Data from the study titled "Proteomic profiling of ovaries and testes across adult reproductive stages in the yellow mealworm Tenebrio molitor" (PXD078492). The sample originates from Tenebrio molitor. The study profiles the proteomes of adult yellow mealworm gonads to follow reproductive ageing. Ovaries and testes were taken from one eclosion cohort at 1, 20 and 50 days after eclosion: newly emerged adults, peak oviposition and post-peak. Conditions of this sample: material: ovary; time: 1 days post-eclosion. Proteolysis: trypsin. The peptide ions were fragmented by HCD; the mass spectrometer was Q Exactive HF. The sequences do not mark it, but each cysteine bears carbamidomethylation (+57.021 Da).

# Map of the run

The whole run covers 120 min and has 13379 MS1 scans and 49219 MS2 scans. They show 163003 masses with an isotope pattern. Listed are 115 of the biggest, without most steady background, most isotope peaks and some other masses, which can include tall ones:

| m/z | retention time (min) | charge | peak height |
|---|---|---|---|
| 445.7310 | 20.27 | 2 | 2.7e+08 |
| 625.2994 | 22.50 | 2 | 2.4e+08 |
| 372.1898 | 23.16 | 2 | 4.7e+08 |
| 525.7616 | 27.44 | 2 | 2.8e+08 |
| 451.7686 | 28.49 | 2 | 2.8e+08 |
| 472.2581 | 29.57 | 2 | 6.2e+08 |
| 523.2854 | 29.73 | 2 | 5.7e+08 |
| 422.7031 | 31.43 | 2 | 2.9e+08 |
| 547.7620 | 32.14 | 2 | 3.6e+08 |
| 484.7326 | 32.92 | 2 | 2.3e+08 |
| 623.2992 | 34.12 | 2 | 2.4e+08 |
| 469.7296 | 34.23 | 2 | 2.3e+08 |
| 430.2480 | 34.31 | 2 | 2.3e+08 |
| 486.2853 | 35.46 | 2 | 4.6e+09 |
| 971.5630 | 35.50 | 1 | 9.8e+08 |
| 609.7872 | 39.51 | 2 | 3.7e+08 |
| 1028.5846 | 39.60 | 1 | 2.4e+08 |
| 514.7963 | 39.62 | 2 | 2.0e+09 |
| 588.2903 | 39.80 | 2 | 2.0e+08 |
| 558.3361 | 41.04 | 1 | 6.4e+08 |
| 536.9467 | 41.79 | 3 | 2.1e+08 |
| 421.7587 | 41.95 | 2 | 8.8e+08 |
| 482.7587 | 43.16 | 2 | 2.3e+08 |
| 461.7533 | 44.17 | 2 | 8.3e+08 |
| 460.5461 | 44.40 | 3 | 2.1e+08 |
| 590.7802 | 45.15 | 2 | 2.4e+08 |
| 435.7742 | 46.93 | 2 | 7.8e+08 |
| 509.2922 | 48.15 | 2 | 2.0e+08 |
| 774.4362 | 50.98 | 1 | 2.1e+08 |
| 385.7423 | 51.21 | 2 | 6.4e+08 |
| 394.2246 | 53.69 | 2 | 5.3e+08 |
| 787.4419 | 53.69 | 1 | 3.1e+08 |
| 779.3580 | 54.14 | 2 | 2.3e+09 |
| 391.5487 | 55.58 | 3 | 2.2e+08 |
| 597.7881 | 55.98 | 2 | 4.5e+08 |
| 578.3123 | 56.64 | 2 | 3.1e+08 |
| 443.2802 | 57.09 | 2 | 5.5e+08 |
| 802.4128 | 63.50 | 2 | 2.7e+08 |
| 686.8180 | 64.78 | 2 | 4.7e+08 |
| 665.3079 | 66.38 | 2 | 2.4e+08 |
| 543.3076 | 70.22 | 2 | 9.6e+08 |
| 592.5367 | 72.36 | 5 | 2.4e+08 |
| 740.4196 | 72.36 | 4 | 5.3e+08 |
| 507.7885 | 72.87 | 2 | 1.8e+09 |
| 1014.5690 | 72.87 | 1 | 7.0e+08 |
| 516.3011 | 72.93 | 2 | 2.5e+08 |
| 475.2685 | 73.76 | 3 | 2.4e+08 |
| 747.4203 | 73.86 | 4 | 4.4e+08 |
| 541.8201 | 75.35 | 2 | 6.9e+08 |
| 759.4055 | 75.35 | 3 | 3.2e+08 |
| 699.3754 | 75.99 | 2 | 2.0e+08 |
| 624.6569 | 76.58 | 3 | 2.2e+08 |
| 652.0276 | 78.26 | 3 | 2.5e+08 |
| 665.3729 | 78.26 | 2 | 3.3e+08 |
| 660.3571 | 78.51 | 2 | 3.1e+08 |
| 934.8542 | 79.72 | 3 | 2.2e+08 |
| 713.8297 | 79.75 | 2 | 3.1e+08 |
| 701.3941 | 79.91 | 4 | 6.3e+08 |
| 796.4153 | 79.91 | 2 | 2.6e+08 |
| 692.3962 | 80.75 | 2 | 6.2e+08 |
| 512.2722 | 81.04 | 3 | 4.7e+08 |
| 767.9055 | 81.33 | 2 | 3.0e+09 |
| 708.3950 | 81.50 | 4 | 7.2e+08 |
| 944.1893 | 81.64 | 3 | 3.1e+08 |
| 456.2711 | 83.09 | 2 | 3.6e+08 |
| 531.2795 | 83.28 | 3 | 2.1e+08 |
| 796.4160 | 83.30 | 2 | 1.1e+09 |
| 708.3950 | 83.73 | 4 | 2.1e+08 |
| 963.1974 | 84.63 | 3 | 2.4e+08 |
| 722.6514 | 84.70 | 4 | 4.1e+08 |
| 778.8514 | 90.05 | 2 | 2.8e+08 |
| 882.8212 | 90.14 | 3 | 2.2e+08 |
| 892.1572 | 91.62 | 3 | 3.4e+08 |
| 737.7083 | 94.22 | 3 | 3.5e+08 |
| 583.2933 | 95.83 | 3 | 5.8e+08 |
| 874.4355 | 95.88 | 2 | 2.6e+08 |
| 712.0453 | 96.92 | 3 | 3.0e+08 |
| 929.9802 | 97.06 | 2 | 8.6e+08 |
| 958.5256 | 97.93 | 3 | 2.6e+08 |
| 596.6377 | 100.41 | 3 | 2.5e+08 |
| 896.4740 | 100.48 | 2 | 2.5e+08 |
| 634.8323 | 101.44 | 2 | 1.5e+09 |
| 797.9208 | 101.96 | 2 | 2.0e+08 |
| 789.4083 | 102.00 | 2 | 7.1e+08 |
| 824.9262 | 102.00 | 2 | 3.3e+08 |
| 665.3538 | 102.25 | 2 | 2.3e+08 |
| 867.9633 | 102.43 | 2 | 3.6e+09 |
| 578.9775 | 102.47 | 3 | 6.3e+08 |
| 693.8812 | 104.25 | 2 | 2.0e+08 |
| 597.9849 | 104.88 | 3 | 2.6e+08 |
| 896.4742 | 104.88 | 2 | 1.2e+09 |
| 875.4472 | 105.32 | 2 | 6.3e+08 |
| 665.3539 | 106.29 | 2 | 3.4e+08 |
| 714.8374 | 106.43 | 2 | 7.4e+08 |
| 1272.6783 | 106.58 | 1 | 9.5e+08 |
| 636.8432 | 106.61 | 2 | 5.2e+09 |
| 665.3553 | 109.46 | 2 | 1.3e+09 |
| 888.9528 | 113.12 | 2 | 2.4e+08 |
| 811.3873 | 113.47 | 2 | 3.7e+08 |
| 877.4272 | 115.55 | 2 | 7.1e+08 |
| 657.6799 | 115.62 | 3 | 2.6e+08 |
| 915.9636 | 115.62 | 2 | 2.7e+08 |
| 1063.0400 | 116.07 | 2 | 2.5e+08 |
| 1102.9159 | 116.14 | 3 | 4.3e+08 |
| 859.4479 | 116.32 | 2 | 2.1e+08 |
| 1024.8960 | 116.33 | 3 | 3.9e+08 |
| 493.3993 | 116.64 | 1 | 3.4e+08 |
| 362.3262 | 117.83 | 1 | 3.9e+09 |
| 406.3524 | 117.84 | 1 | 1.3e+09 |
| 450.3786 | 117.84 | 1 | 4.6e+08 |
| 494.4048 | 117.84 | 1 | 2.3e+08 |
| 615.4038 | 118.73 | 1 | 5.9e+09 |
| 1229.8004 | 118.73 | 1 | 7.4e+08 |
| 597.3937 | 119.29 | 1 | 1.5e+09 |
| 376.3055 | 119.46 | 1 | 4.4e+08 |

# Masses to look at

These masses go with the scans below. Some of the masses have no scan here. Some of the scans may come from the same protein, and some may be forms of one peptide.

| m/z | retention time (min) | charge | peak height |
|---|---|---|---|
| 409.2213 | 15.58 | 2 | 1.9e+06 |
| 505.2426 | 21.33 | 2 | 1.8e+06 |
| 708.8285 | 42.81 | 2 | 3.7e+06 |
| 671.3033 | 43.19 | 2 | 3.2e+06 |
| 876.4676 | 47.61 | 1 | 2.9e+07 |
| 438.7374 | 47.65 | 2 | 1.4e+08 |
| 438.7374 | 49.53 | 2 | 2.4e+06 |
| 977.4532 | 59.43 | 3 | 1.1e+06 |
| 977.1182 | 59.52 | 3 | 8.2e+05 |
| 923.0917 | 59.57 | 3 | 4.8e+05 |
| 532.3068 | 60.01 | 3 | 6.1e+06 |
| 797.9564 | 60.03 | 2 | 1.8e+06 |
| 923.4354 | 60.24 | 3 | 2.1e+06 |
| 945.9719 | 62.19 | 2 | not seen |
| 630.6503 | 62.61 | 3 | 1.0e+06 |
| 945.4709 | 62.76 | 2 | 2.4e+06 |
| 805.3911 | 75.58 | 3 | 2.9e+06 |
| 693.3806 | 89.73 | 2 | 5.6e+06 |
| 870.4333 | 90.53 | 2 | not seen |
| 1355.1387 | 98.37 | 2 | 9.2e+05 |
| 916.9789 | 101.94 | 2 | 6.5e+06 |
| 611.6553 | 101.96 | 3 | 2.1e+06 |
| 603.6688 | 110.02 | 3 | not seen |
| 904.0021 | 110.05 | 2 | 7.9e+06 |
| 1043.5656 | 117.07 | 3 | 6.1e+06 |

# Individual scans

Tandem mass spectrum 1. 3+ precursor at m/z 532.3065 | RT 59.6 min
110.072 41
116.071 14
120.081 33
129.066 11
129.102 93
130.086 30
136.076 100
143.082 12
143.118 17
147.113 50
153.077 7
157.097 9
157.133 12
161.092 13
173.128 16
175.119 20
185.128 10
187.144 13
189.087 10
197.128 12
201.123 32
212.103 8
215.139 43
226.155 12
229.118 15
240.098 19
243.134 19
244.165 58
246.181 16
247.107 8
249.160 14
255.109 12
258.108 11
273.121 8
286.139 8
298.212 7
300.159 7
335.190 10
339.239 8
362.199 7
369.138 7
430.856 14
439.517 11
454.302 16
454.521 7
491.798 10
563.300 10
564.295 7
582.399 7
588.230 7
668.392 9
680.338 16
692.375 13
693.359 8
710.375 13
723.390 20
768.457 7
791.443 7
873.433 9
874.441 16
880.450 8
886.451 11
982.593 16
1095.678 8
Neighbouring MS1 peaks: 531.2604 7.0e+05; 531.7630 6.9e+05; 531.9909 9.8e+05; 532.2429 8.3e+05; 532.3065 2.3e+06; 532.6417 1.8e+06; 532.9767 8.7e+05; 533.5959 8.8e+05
Marked peaks:
147.113  y1 +K
244.165  y2 +P
454.302  y4 +PI
582.399  y5 +K
982.593  y9
491.798  y9 2+
1095.678  y10 +L
243.134  b2 +IE
129.102  y1-H2O
130.086  y1-NH3
226.155  y2-H2O
339.239  y3-H2O
215.139  a2
Candidate: IEQELGTEIKPIPK, confident, 99%
Source protein: RNA helicase (GEV33_000446, A0A8J6HX70)

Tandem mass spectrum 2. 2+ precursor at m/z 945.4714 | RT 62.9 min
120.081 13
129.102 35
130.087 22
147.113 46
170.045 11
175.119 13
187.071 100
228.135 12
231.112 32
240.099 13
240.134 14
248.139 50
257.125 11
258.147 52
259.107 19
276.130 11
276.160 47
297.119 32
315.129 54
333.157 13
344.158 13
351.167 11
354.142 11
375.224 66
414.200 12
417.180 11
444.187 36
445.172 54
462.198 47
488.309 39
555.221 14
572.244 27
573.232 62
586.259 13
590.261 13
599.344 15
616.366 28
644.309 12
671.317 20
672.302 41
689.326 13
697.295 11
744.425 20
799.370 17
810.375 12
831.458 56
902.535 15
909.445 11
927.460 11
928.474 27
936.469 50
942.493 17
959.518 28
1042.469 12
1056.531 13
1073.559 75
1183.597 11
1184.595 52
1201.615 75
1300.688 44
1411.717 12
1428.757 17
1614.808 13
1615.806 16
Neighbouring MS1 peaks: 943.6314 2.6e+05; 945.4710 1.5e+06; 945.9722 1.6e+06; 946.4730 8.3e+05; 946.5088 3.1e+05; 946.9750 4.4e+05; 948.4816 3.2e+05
Marked peaks:
147.113  y1 +K
276.160  y2 +E
375.224  y3 +V
488.309  y4 +L
616.366  y5 +Q
744.425  y6 +Q
831.458  y7 +S
959.518  y8 +Q
1073.559  y9 +N
1201.615  y10 +Q
1300.688  y11 +V
1428.757  y12 +Q
276.130  b2 +QF
333.157  b3 +G
462.198  b4 +E
590.261  b5 +Q
689.326  b6 +V
1614.808  b14
129.102  y1-H2O
130.087  y1-NH3
258.147  y2-H2O
599.344  y5-NH3
942.493  y8-NH3
1056.531  y9-NH3
1183.597  y10-H2O
1184.595  y10-NH3
1411.717  y12-NH3
259.107  b2-NH3
444.187  b4-H2O
445.172  b4-NH3
572.244  b5-H2O
573.232  b5-NH3
671.317  b6-H2O
672.302  b6-NH3
799.370  b7-H2O
1042.469  b9-NH3
248.139  a2
936.469  precursor-H2O 2+
187.071  int. GE
228.135  int. QV
257.125  int. QQ
297.119  int. GEQ-H2O
315.129  int. GEQ
344.158  int. QSQ
414.200  int. GEQV
120.081  F immonium
1615.806  b14 13C
Candidate: QFGEQVQNQSQQLVEK, confident, 99%
Source protein: CXXC-type zinc finger protein 1 (GEV33_012019, A0A8J6H2V5)

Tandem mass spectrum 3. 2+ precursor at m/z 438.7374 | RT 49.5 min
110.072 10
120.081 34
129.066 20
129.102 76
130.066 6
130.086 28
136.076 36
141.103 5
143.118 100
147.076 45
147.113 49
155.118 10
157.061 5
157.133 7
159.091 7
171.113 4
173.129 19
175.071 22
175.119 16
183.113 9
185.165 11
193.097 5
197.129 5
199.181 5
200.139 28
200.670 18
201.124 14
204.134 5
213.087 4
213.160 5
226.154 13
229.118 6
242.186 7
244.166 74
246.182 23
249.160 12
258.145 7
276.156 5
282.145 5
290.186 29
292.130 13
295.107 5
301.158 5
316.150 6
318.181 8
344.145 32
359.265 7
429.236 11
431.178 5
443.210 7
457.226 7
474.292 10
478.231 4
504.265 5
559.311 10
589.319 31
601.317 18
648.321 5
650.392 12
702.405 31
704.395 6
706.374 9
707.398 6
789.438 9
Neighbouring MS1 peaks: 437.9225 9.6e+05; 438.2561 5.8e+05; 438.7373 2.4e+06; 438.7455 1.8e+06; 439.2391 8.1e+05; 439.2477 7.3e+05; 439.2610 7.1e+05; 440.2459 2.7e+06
Marked peaks:
147.113  y1 +K
246.182  y2 +V
359.265  y3 +I
474.292  y4 +D
589.319  y5 +D
702.405  y6 +L
789.438  y7 +S
175.071  b2 +SS
129.102  y1-H2O
130.086  y1-NH3
157.061  b2-H2O
147.076  a2
316.150  int. SLD
344.145  int. LDD
431.178  int. SLDD
457.226  int. LDDI
Candidate: SSLDDIVK, confident, 99%
Source protein: CXXC-type zinc finger protein 1 (GEV33_012019, A0A8J6H2V5)

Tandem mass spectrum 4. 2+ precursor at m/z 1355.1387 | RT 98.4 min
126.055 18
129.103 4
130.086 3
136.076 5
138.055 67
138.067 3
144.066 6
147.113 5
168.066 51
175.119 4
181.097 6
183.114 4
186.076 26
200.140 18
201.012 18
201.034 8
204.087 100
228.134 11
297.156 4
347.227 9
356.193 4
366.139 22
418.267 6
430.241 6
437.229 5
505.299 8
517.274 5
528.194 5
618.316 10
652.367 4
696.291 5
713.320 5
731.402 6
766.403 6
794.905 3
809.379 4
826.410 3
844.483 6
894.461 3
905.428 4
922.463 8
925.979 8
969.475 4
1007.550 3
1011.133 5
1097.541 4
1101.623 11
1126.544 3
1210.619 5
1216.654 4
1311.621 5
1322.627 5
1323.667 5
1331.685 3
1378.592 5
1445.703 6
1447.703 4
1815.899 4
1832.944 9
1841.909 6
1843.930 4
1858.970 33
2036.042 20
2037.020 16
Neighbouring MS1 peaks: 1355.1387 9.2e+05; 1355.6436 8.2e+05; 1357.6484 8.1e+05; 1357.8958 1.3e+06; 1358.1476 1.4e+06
Marked peaks:
147.113  y1 +K
347.227  y3 +SL
418.267  y4 +A
505.299  y5 +S
652.367  y6 +F
766.403  y7 +N
894.461  y8 +Q
1007.550  y9 +L
228.134  b2 +NI
356.193  b3 +Q
713.320  b6 +NNE
826.410  b7 +L
129.103  y1-H2O
130.086  y1-NH3
794.905  y14-NH3 2+
696.291  b6-NH3
809.379  b7-NH3
922.463  b8-NH3
1311.621  b11-NH3
200.140  a2
138.055  oxonium HexNAc fragment
144.066  oxonium HexNAc fragment
168.066  oxonium HexNAc-2H2O
186.076  oxonium HexNAc-H2O
204.087  oxonium HexNAc
366.139  oxonium HexHexNAc
528.194  oxonium Hex2HexNAc
1832.944  Y0
2036.042  Y1
Candidate: NIQNNELLQNFSASLK plus an N-glycan near 876 Da; its composition is open, probable, 90%
Source protein: CXXC-type zinc finger protein 1 (GEV33_012019, A0A8J6H2V5)

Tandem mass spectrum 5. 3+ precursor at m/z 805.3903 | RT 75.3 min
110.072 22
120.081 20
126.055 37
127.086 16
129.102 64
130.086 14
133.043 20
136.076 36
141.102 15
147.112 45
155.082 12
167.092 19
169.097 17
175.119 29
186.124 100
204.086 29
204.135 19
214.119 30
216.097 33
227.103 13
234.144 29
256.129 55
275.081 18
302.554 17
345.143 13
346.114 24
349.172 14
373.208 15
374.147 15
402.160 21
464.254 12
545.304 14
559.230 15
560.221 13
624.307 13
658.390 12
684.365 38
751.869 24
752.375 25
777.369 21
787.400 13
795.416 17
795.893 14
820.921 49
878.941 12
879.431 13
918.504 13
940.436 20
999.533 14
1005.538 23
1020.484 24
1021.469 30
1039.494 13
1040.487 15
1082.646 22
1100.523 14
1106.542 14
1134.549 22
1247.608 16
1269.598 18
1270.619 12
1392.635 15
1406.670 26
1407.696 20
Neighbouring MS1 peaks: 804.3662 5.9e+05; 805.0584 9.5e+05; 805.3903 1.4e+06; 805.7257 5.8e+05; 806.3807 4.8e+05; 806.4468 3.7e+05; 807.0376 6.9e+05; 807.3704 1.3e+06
Marked peaks:
147.112  y1 +K
204.135  y2 +G
545.304  y5 +QNV
658.390  y6 +I
999.533  y9 +GFH
820.921  y15 2+
1100.523  y20 2+
214.119  b2 +NV
374.147  b3 +C
559.230  b5 +NA
129.102  y1-H2O
130.086  y1-NH3
186.124  a2
110.072  H immonium
120.081  F immonium
133.043  C(cam) immonium
Candidate: NVCNAVDPSKDVDGFHIQNVGK as its M+1 isotope, probable, 90%
Source protein: Glyoxylate reductase/hydroxypyruvate reductase (GEV33_010200, A0A8J6HE99)

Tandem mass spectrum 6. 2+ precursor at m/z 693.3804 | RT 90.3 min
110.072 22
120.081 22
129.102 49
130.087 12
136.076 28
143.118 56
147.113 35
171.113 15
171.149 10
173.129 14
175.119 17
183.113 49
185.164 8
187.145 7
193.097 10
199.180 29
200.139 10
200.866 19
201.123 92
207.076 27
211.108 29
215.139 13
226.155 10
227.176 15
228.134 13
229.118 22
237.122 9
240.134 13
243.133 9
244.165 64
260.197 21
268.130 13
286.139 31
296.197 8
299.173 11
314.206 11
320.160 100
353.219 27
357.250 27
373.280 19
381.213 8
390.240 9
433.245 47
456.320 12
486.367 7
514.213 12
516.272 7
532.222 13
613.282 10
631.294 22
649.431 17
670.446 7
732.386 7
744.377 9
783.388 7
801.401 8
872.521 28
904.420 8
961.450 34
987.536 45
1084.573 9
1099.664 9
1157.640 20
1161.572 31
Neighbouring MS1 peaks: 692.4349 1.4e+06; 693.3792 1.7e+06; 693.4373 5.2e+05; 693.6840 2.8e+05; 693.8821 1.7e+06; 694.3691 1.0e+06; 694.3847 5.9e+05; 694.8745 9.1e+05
Marked peaks:
147.113  y1 +K
244.165  y2 +P
357.250  y3 +L
456.320  y4 +V
670.446  y6 +TI
987.536  y9 +DSD
1157.640  y11 +GI
229.118  b2 +EV
286.139  b3 +G
129.102  y1-H2O
130.087  y1-NH3
226.155  y2-H2O
211.108  b2-H2O
268.130  b3-H2O
381.213  b4-H2O
201.123  a2
296.197  int. TIV-H2O
314.206  int. TIV
Candidate: EVGIDSDTIVLPK, confident, 99%
Source protein: Glyoxylate reductase/hydroxypyruvate reductase (GEV33_010200, A0A8J6HE99)

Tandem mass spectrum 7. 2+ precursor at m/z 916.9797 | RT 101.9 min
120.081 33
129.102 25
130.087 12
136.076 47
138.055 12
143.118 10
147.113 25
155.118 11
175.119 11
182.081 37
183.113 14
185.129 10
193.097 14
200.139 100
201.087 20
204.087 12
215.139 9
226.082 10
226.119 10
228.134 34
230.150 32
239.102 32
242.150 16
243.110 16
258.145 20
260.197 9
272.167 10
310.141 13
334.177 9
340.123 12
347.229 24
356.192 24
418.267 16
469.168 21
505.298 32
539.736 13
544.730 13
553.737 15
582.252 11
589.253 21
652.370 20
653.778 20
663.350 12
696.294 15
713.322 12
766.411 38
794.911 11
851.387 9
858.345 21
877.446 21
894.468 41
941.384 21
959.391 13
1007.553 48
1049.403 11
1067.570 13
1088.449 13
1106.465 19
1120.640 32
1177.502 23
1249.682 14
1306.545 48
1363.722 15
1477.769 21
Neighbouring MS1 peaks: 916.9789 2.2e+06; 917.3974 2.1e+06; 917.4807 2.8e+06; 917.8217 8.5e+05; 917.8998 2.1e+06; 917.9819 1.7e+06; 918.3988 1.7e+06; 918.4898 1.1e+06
Marked peaks:
147.113  y1 +K
260.197  y2 +L
347.229  y3 +S
418.267  y4 +A
505.298  y5 +S
652.370  y6 +F
766.411  y7 +N
894.468  y8 +Q
1007.553  y9 +L
1120.640  y10 +L
1249.682  y11 +E
1363.722  y12 +N
1477.769  y13 +N
228.134  b2 +NI
356.192  b3 +Q
713.322  b6 +NNE
129.102  y1-H2O
130.087  y1-NH3
877.446  y8-NH3
696.294  b6-NH3
200.139  a2
242.150  int. IQ
243.110  int. QN
120.081  F immonium
Candidate: NIQNNELLQNFSASLK, confident, 99%
Source protein: CXXC-type zinc finger protein 1 (GEV33_012019, A0A8J6H2V5)

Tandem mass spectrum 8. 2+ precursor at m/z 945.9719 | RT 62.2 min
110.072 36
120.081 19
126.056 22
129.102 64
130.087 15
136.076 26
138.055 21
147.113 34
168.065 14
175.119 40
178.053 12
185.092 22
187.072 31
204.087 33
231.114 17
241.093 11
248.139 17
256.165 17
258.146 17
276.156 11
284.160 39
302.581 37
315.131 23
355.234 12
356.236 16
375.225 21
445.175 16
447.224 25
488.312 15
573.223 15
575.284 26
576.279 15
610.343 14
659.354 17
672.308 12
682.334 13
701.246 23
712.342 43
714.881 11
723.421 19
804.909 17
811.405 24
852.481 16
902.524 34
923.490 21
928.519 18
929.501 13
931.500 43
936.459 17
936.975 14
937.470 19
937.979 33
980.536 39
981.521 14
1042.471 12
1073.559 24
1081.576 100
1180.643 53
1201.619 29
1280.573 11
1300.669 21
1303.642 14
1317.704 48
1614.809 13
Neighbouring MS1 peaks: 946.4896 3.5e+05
Marked peaks:
147.113  y1 +K
276.156  y2 +E
375.225  y3 +V
488.312  y4 +L
1073.559  y9
1201.619  y10 +Q
1300.669  y11 +V
714.881  y12 2+ +Q
1614.809  b14
129.102  y1-H2O
130.087  y1-NH3
258.146  y2-H2O
445.175  b4-NH3
573.223  b5-NH3
672.308  b6-NH3
1042.471  b9-NH3
248.139  a2
936.459  precursor-H2O 2+
936.975  precursor-NH3 2+
315.131  int. GEQ
120.081  F immonium
937.470  precursor-NH3 2+ 13C
937.979  precursor-NH3 2+ 13C2
Candidate: QFGEQVQNQSQQLVEK as its M+1 isotope, confident, 99%
Source protein: CXXC-type zinc finger protein 1 (GEV33_012019, A0A8J6H2V5)

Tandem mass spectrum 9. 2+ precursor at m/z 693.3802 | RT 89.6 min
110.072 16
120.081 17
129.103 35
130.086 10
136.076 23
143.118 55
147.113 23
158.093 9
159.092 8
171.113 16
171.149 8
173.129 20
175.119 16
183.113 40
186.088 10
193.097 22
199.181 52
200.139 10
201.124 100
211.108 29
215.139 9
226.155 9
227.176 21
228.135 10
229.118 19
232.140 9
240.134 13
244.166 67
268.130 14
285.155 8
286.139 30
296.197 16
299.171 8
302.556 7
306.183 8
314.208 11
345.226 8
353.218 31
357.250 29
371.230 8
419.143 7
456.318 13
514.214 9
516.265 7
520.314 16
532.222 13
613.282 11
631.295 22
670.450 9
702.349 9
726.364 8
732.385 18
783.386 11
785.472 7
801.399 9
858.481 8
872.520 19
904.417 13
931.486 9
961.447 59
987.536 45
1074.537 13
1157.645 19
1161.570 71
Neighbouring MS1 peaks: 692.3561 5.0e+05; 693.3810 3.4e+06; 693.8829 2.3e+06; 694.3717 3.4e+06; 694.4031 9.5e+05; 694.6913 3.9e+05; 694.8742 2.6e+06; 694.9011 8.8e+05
The same precursor as scan 6. Recurring here: that scan's b3, y1, y2, y3, y4, y6, y9 and y11.
Marked peaks:
147.113  y1 +K
244.166  y2 +P
357.250  y3 +L
456.318  y4 +V
670.450  y6 +TI
785.472  y7 +D
987.536  y9 +DS
1157.645  y11 +GI
229.118  b2 +EV
286.139  b3 +G
129.103  y1-H2O
130.086  y1-NH3
226.155  y2-H2O
211.108  b2-H2O
268.130  b3-H2O
201.124  a2
419.143  int. DSDT
Candidate: EVGIDSDTIVLPK, confident, 99%
Source protein: Glyoxylate reductase/hydroxypyruvate reductase (GEV33_010200, A0A8J6HE99)
Further peaks fit a co-eluting peptide: LISLGGDNCIIGR, charge 2, m/z 694.37; its peaks: y1 175.119, b2 227.176, y2 232.140, b3 314.208, y3 345.226, y6 732.385, y9 961.447, y10 1074.537, y11 1161.570

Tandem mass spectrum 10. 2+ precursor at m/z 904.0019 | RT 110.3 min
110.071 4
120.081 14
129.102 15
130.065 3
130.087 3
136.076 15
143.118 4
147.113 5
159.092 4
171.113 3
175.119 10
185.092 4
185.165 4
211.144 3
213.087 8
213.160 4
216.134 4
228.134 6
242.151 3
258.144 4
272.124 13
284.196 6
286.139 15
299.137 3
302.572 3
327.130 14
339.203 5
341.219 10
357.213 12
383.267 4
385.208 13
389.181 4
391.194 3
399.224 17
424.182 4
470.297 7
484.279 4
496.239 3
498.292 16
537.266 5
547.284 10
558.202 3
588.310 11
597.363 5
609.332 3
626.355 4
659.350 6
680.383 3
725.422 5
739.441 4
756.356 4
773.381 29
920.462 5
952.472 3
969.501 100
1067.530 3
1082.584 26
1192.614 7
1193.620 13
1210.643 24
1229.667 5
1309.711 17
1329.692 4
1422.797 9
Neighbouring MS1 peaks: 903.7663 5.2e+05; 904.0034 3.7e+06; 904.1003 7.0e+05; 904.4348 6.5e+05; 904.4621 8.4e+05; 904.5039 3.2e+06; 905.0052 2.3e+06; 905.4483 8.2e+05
Marked peaks:
175.119  y1 +R
391.194  y3 +SE
547.284  y5 +GV
773.381  y7 +PE
969.501  y9 +PV
1082.584  y10 +L
1210.643  y11 +Q
1309.711  y12 +V
1422.797  y13 +L
272.124  b3 +VDG
385.208  b4 +I
498.292  b5 +L
597.363  b6 +V
725.422  b7 +Q
756.356  y7-NH3
952.472  y9-NH3
1193.620  y11-NH3
357.213  a4
470.297  a5
143.118  int. GI-CO
171.113  int. GI
185.165  int. LV-CO
211.144  int. LP
213.160  int. LV
228.134  int. VQ
242.151  int. QL
284.196  int. GIL
286.139  int. DGI
339.203  int. QLP
341.219  int. LVQ
383.267  int. GILV
399.224  int. DGIL
Candidate: VDGILVQLPVPEGVSER, confident, 99%
Source protein: Glyoxylate reductase/hydroxypyruvate reductase (GEV33_010200, A0A8J6HE99)

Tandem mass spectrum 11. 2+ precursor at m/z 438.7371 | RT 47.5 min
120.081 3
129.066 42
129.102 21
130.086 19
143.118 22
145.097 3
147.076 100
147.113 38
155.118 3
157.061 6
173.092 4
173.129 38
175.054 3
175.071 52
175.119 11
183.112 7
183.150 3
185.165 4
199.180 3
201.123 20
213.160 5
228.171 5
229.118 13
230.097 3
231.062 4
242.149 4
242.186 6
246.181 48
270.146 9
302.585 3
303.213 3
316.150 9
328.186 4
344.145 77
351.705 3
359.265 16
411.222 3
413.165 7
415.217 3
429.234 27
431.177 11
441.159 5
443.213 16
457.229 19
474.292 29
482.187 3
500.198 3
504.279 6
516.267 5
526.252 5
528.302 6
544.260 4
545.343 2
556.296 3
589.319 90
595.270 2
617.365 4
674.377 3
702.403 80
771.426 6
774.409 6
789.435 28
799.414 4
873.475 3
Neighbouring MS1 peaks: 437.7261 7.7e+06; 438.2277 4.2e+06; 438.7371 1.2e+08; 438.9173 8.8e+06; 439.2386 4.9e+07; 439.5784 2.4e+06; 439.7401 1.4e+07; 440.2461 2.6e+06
The same precursor as scan 3, but 2 min earlier. The peaks in common include scan 3's b2, y1, y2, y3, y4, y5, y6 and y7.
Marked peaks:
147.113  y1 +K
246.181  y2 +V
359.265  y3 +I
474.292  y4 +D
589.319  y5 +D
702.403  y6 +L
351.705  y6 2+
789.435  y7 +S
175.071  b2 +SS
129.102  y1-H2O
130.086  y1-NH3
228.171  y2-H2O
771.426  y7-H2O
157.061  b2-H2O
270.146  b3-H2O
500.198  b5-H2O
147.076  a2
173.129  int. SL-CO
183.112  int. SL-H2O
185.165  int. IV-CO
201.123  int. SL
213.160  int. IV
229.118  int. LD
231.062  int. DD
316.150  int. SLD
328.186  int. DIV
344.145  int. LDD
431.177  int. SLDD
443.213  int. DDIV
457.229  int. LDDI
Candidate: SSLDDIVK, confident, 99%
Source protein: CXXC-type zinc finger protein 1 (GEV33_012019, A0A8J6H2V5)

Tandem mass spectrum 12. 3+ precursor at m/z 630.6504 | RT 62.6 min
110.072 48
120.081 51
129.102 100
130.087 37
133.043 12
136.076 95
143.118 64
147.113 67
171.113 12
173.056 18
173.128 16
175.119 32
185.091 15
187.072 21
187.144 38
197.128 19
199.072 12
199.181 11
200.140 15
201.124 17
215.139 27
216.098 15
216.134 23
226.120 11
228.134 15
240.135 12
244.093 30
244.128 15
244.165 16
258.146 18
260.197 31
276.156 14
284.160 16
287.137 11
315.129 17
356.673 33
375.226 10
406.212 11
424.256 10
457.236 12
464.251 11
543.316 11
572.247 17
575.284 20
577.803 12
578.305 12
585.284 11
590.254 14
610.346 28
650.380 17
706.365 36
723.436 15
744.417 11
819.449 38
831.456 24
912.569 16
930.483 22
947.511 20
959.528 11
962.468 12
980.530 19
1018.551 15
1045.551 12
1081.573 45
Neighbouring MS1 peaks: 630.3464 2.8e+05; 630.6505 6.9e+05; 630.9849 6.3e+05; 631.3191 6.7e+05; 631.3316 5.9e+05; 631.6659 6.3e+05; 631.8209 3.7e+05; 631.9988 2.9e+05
The same neutral mass as scan 2, at another charge and at about the same time. Recurring here: scan 2's b5, y1, y2, y3, y6, y7 and y8.
Marked peaks:
147.113  y1 +K
276.156  y2 +E
375.226  y3 +V
744.417  y6 +QQL
831.456  y7 +S
959.528  y8 +Q
590.254  b5
129.102  y1-H2O
130.087  y1-NH3
258.146  y2-H2O
706.365  y12-NH3 2+
572.247  b5-H2O
315.129  int. GEQ
120.081  F immonium
Candidate: QFGEQVQNQSQQLVEK, probable, 90%
Source protein: CXXC-type zinc finger protein 1 (GEV33_012019, A0A8J6H2V5)

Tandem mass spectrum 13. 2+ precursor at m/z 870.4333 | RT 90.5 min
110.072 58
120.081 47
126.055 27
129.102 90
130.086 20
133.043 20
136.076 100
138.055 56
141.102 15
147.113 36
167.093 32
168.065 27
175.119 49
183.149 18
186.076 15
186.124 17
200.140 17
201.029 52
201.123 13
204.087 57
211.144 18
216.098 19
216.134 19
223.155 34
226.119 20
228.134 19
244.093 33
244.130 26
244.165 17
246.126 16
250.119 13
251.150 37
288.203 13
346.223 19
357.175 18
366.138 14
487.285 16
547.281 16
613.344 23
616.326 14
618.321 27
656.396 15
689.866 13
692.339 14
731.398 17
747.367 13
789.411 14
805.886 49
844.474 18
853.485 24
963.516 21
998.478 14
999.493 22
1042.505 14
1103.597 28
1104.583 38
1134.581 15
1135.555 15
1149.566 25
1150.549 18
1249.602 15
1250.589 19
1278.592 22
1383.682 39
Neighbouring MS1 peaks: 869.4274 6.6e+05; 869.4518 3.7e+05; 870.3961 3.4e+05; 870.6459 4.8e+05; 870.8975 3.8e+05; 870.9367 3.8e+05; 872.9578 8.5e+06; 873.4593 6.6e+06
Marked peaks: none
Candidate: no peptide assigned

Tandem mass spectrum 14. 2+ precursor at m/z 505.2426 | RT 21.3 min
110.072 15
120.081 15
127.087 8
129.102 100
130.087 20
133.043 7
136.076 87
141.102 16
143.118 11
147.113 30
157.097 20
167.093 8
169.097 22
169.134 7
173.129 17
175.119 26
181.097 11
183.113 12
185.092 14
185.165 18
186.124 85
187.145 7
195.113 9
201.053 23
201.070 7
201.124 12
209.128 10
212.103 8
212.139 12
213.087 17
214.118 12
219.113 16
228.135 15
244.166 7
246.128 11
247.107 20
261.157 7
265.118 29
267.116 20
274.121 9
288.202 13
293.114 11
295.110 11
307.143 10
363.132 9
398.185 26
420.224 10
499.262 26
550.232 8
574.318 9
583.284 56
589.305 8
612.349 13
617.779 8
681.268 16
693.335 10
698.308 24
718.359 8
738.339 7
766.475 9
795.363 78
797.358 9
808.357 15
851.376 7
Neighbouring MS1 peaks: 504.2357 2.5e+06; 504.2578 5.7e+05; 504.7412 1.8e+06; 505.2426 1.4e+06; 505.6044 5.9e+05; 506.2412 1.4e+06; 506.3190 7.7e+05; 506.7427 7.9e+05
Marked peaks:
147.113  y1 +K
307.143  y2 +C
550.232  y4 +DQ
681.268  y5 +M
851.376  y7 +AV
157.097  b2 +GV
228.135  b3 +A
130.087  y1-NH3
129.102  a2
133.043  C(cam) immonium
Candidate: GVAVMDQCK as its M+2 isotope, likely, 80%
Source protein: RNA helicase (GEV33_000446, A0A8J6HX70), if the peptide is right

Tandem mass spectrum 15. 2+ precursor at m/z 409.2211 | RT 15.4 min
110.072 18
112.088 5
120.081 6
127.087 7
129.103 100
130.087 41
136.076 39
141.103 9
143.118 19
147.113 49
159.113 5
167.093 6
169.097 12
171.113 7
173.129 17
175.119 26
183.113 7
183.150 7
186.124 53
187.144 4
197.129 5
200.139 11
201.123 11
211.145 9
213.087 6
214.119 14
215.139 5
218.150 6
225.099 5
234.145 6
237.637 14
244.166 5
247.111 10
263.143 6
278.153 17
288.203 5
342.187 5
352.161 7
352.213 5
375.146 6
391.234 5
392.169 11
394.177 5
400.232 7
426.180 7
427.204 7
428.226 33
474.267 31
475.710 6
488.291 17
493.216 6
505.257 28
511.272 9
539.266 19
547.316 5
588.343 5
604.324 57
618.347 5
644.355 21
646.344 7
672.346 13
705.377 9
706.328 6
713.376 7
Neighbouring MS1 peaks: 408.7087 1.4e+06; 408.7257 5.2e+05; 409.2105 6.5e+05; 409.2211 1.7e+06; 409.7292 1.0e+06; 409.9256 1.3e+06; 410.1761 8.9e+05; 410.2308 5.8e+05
Marked peaks:
175.119  y1 +R
392.169  y3 +CG
505.257  y4 +I
604.324  y5 +V
214.119  b2 +NV
375.146  y3-NH3
186.124  a2
112.088  R-NH3 immonium
Candidate: NVVICGR, possible, 55%
Source protein: Glyoxylate reductase/hydroxypyruvate reductase (GEV33_010200, A0A8J6HE99), if the peptide is right

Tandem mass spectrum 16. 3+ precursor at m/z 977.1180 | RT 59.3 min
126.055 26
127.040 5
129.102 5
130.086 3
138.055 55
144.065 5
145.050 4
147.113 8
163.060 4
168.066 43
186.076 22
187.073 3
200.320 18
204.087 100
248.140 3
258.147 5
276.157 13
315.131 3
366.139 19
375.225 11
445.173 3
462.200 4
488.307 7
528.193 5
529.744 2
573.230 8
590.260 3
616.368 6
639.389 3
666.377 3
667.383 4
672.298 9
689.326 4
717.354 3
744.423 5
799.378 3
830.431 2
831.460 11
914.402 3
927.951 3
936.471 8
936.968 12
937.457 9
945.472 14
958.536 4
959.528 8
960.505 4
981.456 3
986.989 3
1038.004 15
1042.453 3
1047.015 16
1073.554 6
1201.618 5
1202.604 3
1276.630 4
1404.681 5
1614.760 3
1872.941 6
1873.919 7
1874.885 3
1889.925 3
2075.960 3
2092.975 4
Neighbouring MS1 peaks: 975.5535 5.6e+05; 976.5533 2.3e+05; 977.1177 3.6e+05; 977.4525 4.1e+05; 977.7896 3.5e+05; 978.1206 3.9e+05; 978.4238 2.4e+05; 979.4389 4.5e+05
Marked peaks:
147.113  y1 +K
276.157  y2 +E
375.225  y3 +V
488.307  y4 +L
616.368  y5 +Q
744.423  y6 +Q
831.460  y7 +S
959.528  y8 +Q
1073.554  y9 +N
1201.618  y10 +Q
462.200  b4
590.260  b5 +Q
689.326  b6 +V
129.102  y1-H2O
130.086  y1-NH3
258.147  y2-H2O
445.173  b4-NH3
573.230  b5-NH3
672.298  b6-NH3
799.378  b7-H2O
914.402  b8-NH3
1042.453  b9-NH3
248.140  a2
138.055  oxonium HexNAc fragment
144.065  oxonium HexNAc fragment
168.066  oxonium HexNAc-2H2O
186.076  oxonium HexNAc-H2O
204.087  oxonium HexNAc
366.139  oxonium HexHexNAc
528.193  oxonium Hex2HexNAc
945.472  Y0 2+
1047.015  Y1 2+
1889.925  Y0
187.073  int. GE
315.131  int. GEQ
Candidate: QFGEQVQNQSQQLVEK plus an N-glycan near 1038 Da; its composition is open, taking the precursor as the M+1 isotope peak, probable, 90%
Source protein: CXXC-type zinc finger protein 1 (GEV33_012019, A0A8J6H2V5)

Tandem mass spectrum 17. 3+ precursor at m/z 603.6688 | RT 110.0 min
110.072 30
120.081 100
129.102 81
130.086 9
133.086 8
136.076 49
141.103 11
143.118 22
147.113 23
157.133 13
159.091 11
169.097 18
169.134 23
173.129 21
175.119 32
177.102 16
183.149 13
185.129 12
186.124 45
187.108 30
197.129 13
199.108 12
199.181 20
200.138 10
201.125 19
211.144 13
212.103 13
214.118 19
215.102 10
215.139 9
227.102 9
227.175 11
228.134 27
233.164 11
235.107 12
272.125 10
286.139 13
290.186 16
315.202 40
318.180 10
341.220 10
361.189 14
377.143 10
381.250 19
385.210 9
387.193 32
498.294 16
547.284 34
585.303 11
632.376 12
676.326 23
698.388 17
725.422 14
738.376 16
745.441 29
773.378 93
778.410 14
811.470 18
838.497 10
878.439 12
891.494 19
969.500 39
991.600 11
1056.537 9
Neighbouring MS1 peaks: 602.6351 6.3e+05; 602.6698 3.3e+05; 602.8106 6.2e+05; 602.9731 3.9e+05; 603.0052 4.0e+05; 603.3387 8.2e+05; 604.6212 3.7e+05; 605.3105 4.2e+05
Marked peaks:
175.119  y1 +R
547.284  y5
676.326  y6 +E
773.378  y7 +P
387.193  y7 2+
969.500  y9 +PV
215.102  b2 +VD
272.125  b3 +G
385.210  b4 +I
498.294  b5 +L
725.422  b7 +VQ
838.497  b8 +L
187.108  a2
286.139  int. DGI
341.220  int. LVQ
Candidate: VDGILVQLPVPEGVSER as its M+2 isotope, probable, 90%
Source protein: Glyoxylate reductase/hydroxypyruvate reductase (GEV33_010200, A0A8J6HE99)

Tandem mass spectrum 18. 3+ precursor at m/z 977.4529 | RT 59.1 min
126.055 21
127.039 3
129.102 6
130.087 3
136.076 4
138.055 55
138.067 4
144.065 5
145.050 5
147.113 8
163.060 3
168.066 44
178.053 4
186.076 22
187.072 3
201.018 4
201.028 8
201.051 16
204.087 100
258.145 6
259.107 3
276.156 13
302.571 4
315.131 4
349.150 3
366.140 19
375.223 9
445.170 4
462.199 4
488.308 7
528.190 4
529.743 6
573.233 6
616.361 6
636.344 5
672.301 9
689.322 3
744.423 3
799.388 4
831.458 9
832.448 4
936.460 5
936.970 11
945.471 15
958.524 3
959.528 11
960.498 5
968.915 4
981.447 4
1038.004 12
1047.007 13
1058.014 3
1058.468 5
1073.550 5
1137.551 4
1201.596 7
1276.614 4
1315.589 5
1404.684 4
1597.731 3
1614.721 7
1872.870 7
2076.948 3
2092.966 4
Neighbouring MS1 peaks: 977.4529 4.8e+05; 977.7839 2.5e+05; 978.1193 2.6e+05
Marked peaks:
147.113  y1 +K
276.156  y2 +E
375.223  y3 +V
488.308  y4 +L
616.361  y5 +Q
744.423  y6 +Q
831.458  y7 +S
959.528  y8 +Q
1073.550  y9 +N
1201.596  y10 +Q
462.199  b4
689.322  b6 +QV
129.102  y1-H2O
130.087  y1-NH3
258.145  y2-H2O
259.107  b2-NH3
445.170  b4-NH3
573.233  b5-NH3
672.301  b6-NH3
799.388  b7-H2O
1597.731  b14-NH3
138.055  oxonium HexNAc fragment
144.065  oxonium HexNAc fragment
168.066  oxonium HexNAc-2H2O
186.076  oxonium HexNAc-H2O
204.087  oxonium HexNAc
366.140  oxonium HexHexNAc
528.190  oxonium Hex2HexNAc
945.471  Y0 2+
1047.007  Y1 2+
187.072  int. GE
315.131  int. GEQ
Candidate: QFGEQVQNQSQQLVEK with an N-glycan of about 1038 Da, composition not settled, taking the precursor as the M+2 isotope peak, probable, 90%
Source protein: CXXC-type zinc finger protein 1 (GEV33_012019, A0A8J6H2V5)

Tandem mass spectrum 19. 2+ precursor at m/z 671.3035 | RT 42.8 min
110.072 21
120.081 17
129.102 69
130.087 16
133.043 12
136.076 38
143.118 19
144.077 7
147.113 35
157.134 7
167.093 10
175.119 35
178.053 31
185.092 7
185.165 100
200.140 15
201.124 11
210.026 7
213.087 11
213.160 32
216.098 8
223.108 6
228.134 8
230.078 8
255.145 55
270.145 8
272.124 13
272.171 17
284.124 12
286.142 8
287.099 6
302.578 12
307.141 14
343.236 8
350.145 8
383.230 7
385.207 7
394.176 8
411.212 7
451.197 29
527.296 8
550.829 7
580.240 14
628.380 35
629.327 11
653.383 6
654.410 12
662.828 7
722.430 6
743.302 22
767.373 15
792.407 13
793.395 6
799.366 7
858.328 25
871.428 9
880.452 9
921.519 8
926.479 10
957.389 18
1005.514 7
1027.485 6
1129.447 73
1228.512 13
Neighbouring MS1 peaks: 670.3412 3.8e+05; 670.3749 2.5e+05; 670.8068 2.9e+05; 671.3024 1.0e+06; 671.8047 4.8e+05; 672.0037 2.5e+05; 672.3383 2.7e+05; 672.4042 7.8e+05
Marked peaks:
147.113  y1 +K
394.176  y3 +CS
451.197  y4 +G
580.240  y5 +E
743.302  y6 +Y
858.328  y7 +D
1129.447  y10 +GDV
1228.512  y11 +V
213.160  b2 +IV
385.207  b4 +GD
129.102  y1-H2O
130.087  y1-NH3
185.165  a2
272.124  int. VGD
133.043  C(cam) immonium
136.076  Y immonium
Candidate: IVGDVDYEGCSK, confident, 99%
Source protein: Glyoxylate reductase/hydroxypyruvate reductase (GEV33_010200, A0A8J6HE99)

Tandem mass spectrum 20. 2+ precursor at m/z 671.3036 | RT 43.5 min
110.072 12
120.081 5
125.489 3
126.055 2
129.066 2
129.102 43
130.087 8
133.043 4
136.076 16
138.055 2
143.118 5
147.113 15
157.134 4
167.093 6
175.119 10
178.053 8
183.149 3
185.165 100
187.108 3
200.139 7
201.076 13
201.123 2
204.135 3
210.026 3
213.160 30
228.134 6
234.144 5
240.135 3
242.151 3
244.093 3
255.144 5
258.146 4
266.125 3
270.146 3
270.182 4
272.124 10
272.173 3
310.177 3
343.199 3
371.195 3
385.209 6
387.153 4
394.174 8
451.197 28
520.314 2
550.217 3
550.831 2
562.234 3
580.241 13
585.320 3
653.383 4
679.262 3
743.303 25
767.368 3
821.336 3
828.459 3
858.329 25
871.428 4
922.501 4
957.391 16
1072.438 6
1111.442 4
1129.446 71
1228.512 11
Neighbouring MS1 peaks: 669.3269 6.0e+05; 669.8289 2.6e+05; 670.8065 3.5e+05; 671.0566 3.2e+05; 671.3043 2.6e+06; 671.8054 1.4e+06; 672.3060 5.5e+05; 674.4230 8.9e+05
Same precursor as scan 19. Shared peaks include scan 19's y1, y3, y4, y5, y6, y7, y10 and y11.
Marked peaks:
147.113  y1 +K
234.144  y2 +S
394.174  y3 +C
451.197  y4 +G
580.241  y5 +E
743.303  y6 +Y
858.329  y7 +D
957.391  y8 +V
1072.438  y9 +D
1129.446  y10 +G
1228.512  y11 +V
213.160  b2 +IV
270.182  b3 +G
385.209  b4 +D
129.102  y1-H2O
130.087  y1-NH3
562.234  y5-H2O
1111.442  y10-H2O
185.165  a2
272.124  int. VGD
371.195  int. VGDV
387.153  int. GDVD
133.043  C(cam) immonium
136.076  Y immonium
Candidate: IVGDVDYEGCSK, confident, 99%
Source protein: Glyoxylate reductase/hydroxypyruvate reductase (GEV33_010200, A0A8J6HE99)

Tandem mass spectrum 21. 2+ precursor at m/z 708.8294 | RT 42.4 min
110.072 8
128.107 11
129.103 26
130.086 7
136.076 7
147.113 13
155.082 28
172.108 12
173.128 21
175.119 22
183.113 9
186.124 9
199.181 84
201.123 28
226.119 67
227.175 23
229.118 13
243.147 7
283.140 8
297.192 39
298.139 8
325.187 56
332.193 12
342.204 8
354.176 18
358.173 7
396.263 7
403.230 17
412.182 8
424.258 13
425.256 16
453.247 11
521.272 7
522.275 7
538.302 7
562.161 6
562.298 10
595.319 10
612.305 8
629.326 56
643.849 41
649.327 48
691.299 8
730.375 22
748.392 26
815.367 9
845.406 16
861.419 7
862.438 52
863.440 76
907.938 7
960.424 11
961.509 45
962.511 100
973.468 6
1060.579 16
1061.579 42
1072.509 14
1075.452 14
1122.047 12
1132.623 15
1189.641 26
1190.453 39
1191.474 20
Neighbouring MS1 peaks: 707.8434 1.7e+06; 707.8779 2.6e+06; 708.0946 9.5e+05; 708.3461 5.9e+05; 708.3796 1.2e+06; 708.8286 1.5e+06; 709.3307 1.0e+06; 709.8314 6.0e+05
Marked peaks:
147.113  y1 +K
332.193  y3 +NA
403.230  y4 +A
629.326  y6 +PE
730.375  y7 +T
845.406  y8 +D
960.424  y9 +D
1075.452  y10 +D
227.175  b2 +LL
342.204  b3 +D
129.103  y1-H2O
130.086  y1-NH3
201.123  y2-NH3
612.305  y6-NH3
199.181  a2
298.139  int. PEA
412.182  int. PEAN
Candidate: LLDDDDTPEANAK, confident, 99%
Source protein: RNA helicase (GEV33_000446, A0A8J6HX70)
Further peaks fit a co-eluting peptide: GAPGAVVNVSSQTAR, charge 2, m/z 707.38; its peaks: y1 175.119, b3 226.119, b4 283.140, b5 354.176, b6 453.247, y5 562.298, y6 649.327, y7 748.392, y8 862.438, y9 961.509, y10 1060.579

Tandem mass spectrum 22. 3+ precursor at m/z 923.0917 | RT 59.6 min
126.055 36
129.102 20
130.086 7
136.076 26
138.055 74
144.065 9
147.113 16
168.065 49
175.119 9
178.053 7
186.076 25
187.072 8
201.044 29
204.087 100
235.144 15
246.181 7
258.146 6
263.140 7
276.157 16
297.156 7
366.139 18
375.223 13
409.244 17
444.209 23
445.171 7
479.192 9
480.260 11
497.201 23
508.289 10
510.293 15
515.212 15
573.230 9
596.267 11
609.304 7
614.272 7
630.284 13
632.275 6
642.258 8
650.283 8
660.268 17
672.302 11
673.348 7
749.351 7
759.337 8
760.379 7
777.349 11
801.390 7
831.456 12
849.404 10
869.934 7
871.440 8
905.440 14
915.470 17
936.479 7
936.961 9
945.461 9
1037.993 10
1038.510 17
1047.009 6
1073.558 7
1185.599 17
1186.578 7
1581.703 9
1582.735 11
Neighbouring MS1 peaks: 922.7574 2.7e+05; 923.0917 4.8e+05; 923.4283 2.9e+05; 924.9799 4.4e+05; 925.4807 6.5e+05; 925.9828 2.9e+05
Marked peaks: none
Candidate: not identified

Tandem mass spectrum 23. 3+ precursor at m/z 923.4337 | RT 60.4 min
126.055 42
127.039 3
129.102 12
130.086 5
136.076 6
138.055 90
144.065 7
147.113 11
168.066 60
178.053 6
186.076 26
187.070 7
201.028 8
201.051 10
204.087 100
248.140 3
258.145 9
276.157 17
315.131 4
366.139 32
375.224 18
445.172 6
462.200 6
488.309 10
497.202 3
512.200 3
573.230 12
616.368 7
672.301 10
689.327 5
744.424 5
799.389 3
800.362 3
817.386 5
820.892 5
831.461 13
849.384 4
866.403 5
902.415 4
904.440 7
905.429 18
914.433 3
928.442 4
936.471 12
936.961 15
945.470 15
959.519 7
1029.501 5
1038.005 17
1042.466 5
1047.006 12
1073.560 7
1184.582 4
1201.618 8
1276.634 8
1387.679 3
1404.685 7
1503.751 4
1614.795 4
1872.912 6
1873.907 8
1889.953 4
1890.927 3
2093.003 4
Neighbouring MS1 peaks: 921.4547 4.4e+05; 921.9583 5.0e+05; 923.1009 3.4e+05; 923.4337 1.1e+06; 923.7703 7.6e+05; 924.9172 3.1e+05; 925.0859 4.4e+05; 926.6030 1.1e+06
Marked peaks:
147.113  y1 +K
276.157  y2 +E
375.224  y3 +V
488.309  y4 +L
616.368  y5 +Q
744.424  y6 +Q
831.461  y7 +S
959.519  y8 +Q
1073.560  y9 +N
1201.618  y10 +Q
462.200  b4
689.327  b6 +QV
817.386  b7 +Q
1614.795  b14
129.102  y1-H2O
130.086  y1-NH3
258.145  y2-H2O
445.172  b4-NH3
573.230  b5-NH3
672.301  b6-NH3
800.362  b7-NH3
1042.466  b9-NH3
248.140  a2
138.055  oxonium HexNAc fragment
144.065  oxonium HexNAc fragment
168.066  oxonium HexNAc-2H2O
186.076  oxonium HexNAc-H2O
204.087  oxonium HexNAc
366.139  oxonium HexHexNAc
512.200  oxonium HexHexNAcFuc
945.470  Y0 2+
1047.006  Y1 2+
1889.953  Y0
2093.003  Y1
187.070  int. GE
315.131  int. GEQ
Candidate: QFGEQVQNQSQQLVEK, glycosylated (about 876 Da of glycan, composition uncertain), taking the precursor as the M+2 isotope peak, probable, 90%
Source protein: CXXC-type zinc finger protein 1 (GEV33_012019, A0A8J6H2V5)

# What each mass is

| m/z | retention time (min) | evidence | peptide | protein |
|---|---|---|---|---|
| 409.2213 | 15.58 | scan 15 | NVVICGR (uncertain) | Glyoxylate reductase/hydroxypyruvate reductase (A0A8J6HE99), if the peptide is right |
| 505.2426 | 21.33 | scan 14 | GVAVMDQCK as its M+2 isotope (uncertain) | RNA helicase (A0A8J6HX70), if the peptide is right |
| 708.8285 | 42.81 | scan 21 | LLDDDDTPEANAK | RNA helicase (A0A8J6HX70) |
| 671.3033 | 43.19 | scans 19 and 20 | IVGDVDYEGCSK | Glyoxylate reductase/hydroxypyruvate reductase (A0A8J6HE99) |
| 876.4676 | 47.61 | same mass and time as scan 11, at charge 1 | SSLDDIVK | CXXC-type zinc finger protein 1 (A0A8J6H2V5) |
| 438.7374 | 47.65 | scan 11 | SSLDDIVK | CXXC-type zinc finger protein 1 (A0A8J6H2V5) |
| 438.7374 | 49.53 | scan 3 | SSLDDIVK | CXXC-type zinc finger protein 1 (A0A8J6H2V5) |
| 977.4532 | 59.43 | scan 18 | QFGEQVQNQSQQLVEK plus an N-glycan near 1038 Da; its composition is open, taking the precursor as the M+2 isotope peak | CXXC-type zinc finger protein 1 (A0A8J6H2V5) |
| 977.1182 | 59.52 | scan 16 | QFGEQVQNQSQQLVEK with an N-glycan of about 1038 Da, composition not settled, taking the precursor as the M+1 isotope peak | CXXC-type zinc finger protein 1 (A0A8J6H2V5) |
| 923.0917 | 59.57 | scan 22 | no label | - |
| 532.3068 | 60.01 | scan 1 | IEQELGTEIKPIPK | RNA helicase (A0A8J6HX70) |
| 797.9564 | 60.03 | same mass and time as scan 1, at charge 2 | IEQELGTEIKPIPK | RNA helicase (A0A8J6HX70) |
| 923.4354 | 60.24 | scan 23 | QFGEQVQNQSQQLVEK with an N-glycan of about 876 Da, composition not settled, taking the precursor as the M+2 isotope peak | CXXC-type zinc finger protein 1 (A0A8J6H2V5) |
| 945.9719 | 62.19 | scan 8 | QFGEQVQNQSQQLVEK as its M+1 isotope | CXXC-type zinc finger protein 1 (A0A8J6H2V5) |
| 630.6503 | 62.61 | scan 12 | QFGEQVQNQSQQLVEK | CXXC-type zinc finger protein 1 (A0A8J6H2V5) |
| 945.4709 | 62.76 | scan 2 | QFGEQVQNQSQQLVEK | CXXC-type zinc finger protein 1 (A0A8J6H2V5) |
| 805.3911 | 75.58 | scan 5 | NVCNAVDPSKDVDGFHIQNVGK as its M+1 isotope | Glyoxylate reductase/hydroxypyruvate reductase (A0A8J6HE99) |
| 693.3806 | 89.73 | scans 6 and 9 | EVGIDSDTIVLPK | Glyoxylate reductase/hydroxypyruvate reductase (A0A8J6HE99) |
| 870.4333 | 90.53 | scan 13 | no label | - |
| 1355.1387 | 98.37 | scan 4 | NIQNNELLQNFSASLK carrying about 876 Da of N-glycan of unsettled composition | CXXC-type zinc finger protein 1 (A0A8J6H2V5) |
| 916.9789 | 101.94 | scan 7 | NIQNNELLQNFSASLK | CXXC-type zinc finger protein 1 (A0A8J6H2V5) |
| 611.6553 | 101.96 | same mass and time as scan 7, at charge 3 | NIQNNELLQNFSASLK | CXXC-type zinc finger protein 1 (A0A8J6H2V5) |
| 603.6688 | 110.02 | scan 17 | VDGILVQLPVPEGVSER as its M+2 isotope | Glyoxylate reductase/hydroxypyruvate reductase (A0A8J6HE99) |
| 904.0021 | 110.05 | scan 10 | VDGILVQLPVPEGVSER | Glyoxylate reductase/hydroxypyruvate reductase (A0A8J6HE99) |
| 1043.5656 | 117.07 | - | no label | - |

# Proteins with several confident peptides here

- Scans 1 and 21: 2 peptides of RNA helicase (GEV33_000446, A0A8J6HX70). These scans cover residues 321-334 and 345-357 of its 357 residues. Scan 14 may belong here too.
- Scans 2, 3, 4, 7, 8, 11, 12, 16, 18 and 23: 3 peptides of CXXC-type zinc finger protein 1 (GEV33_012019, A0A8J6H2V5). These scans cover residues 610-649 of its 657 residues.
- Scans 5, 6, 9, 10, 17, 19 and 20: 4 peptides of Glyoxylate reductase/hydroxypyruvate reductase (GEV33_010200, A0A8J6HE99). These scans cover residues 349-361, 381-419 and 543-554 of its 1336 residues. Scan 15 may belong here too.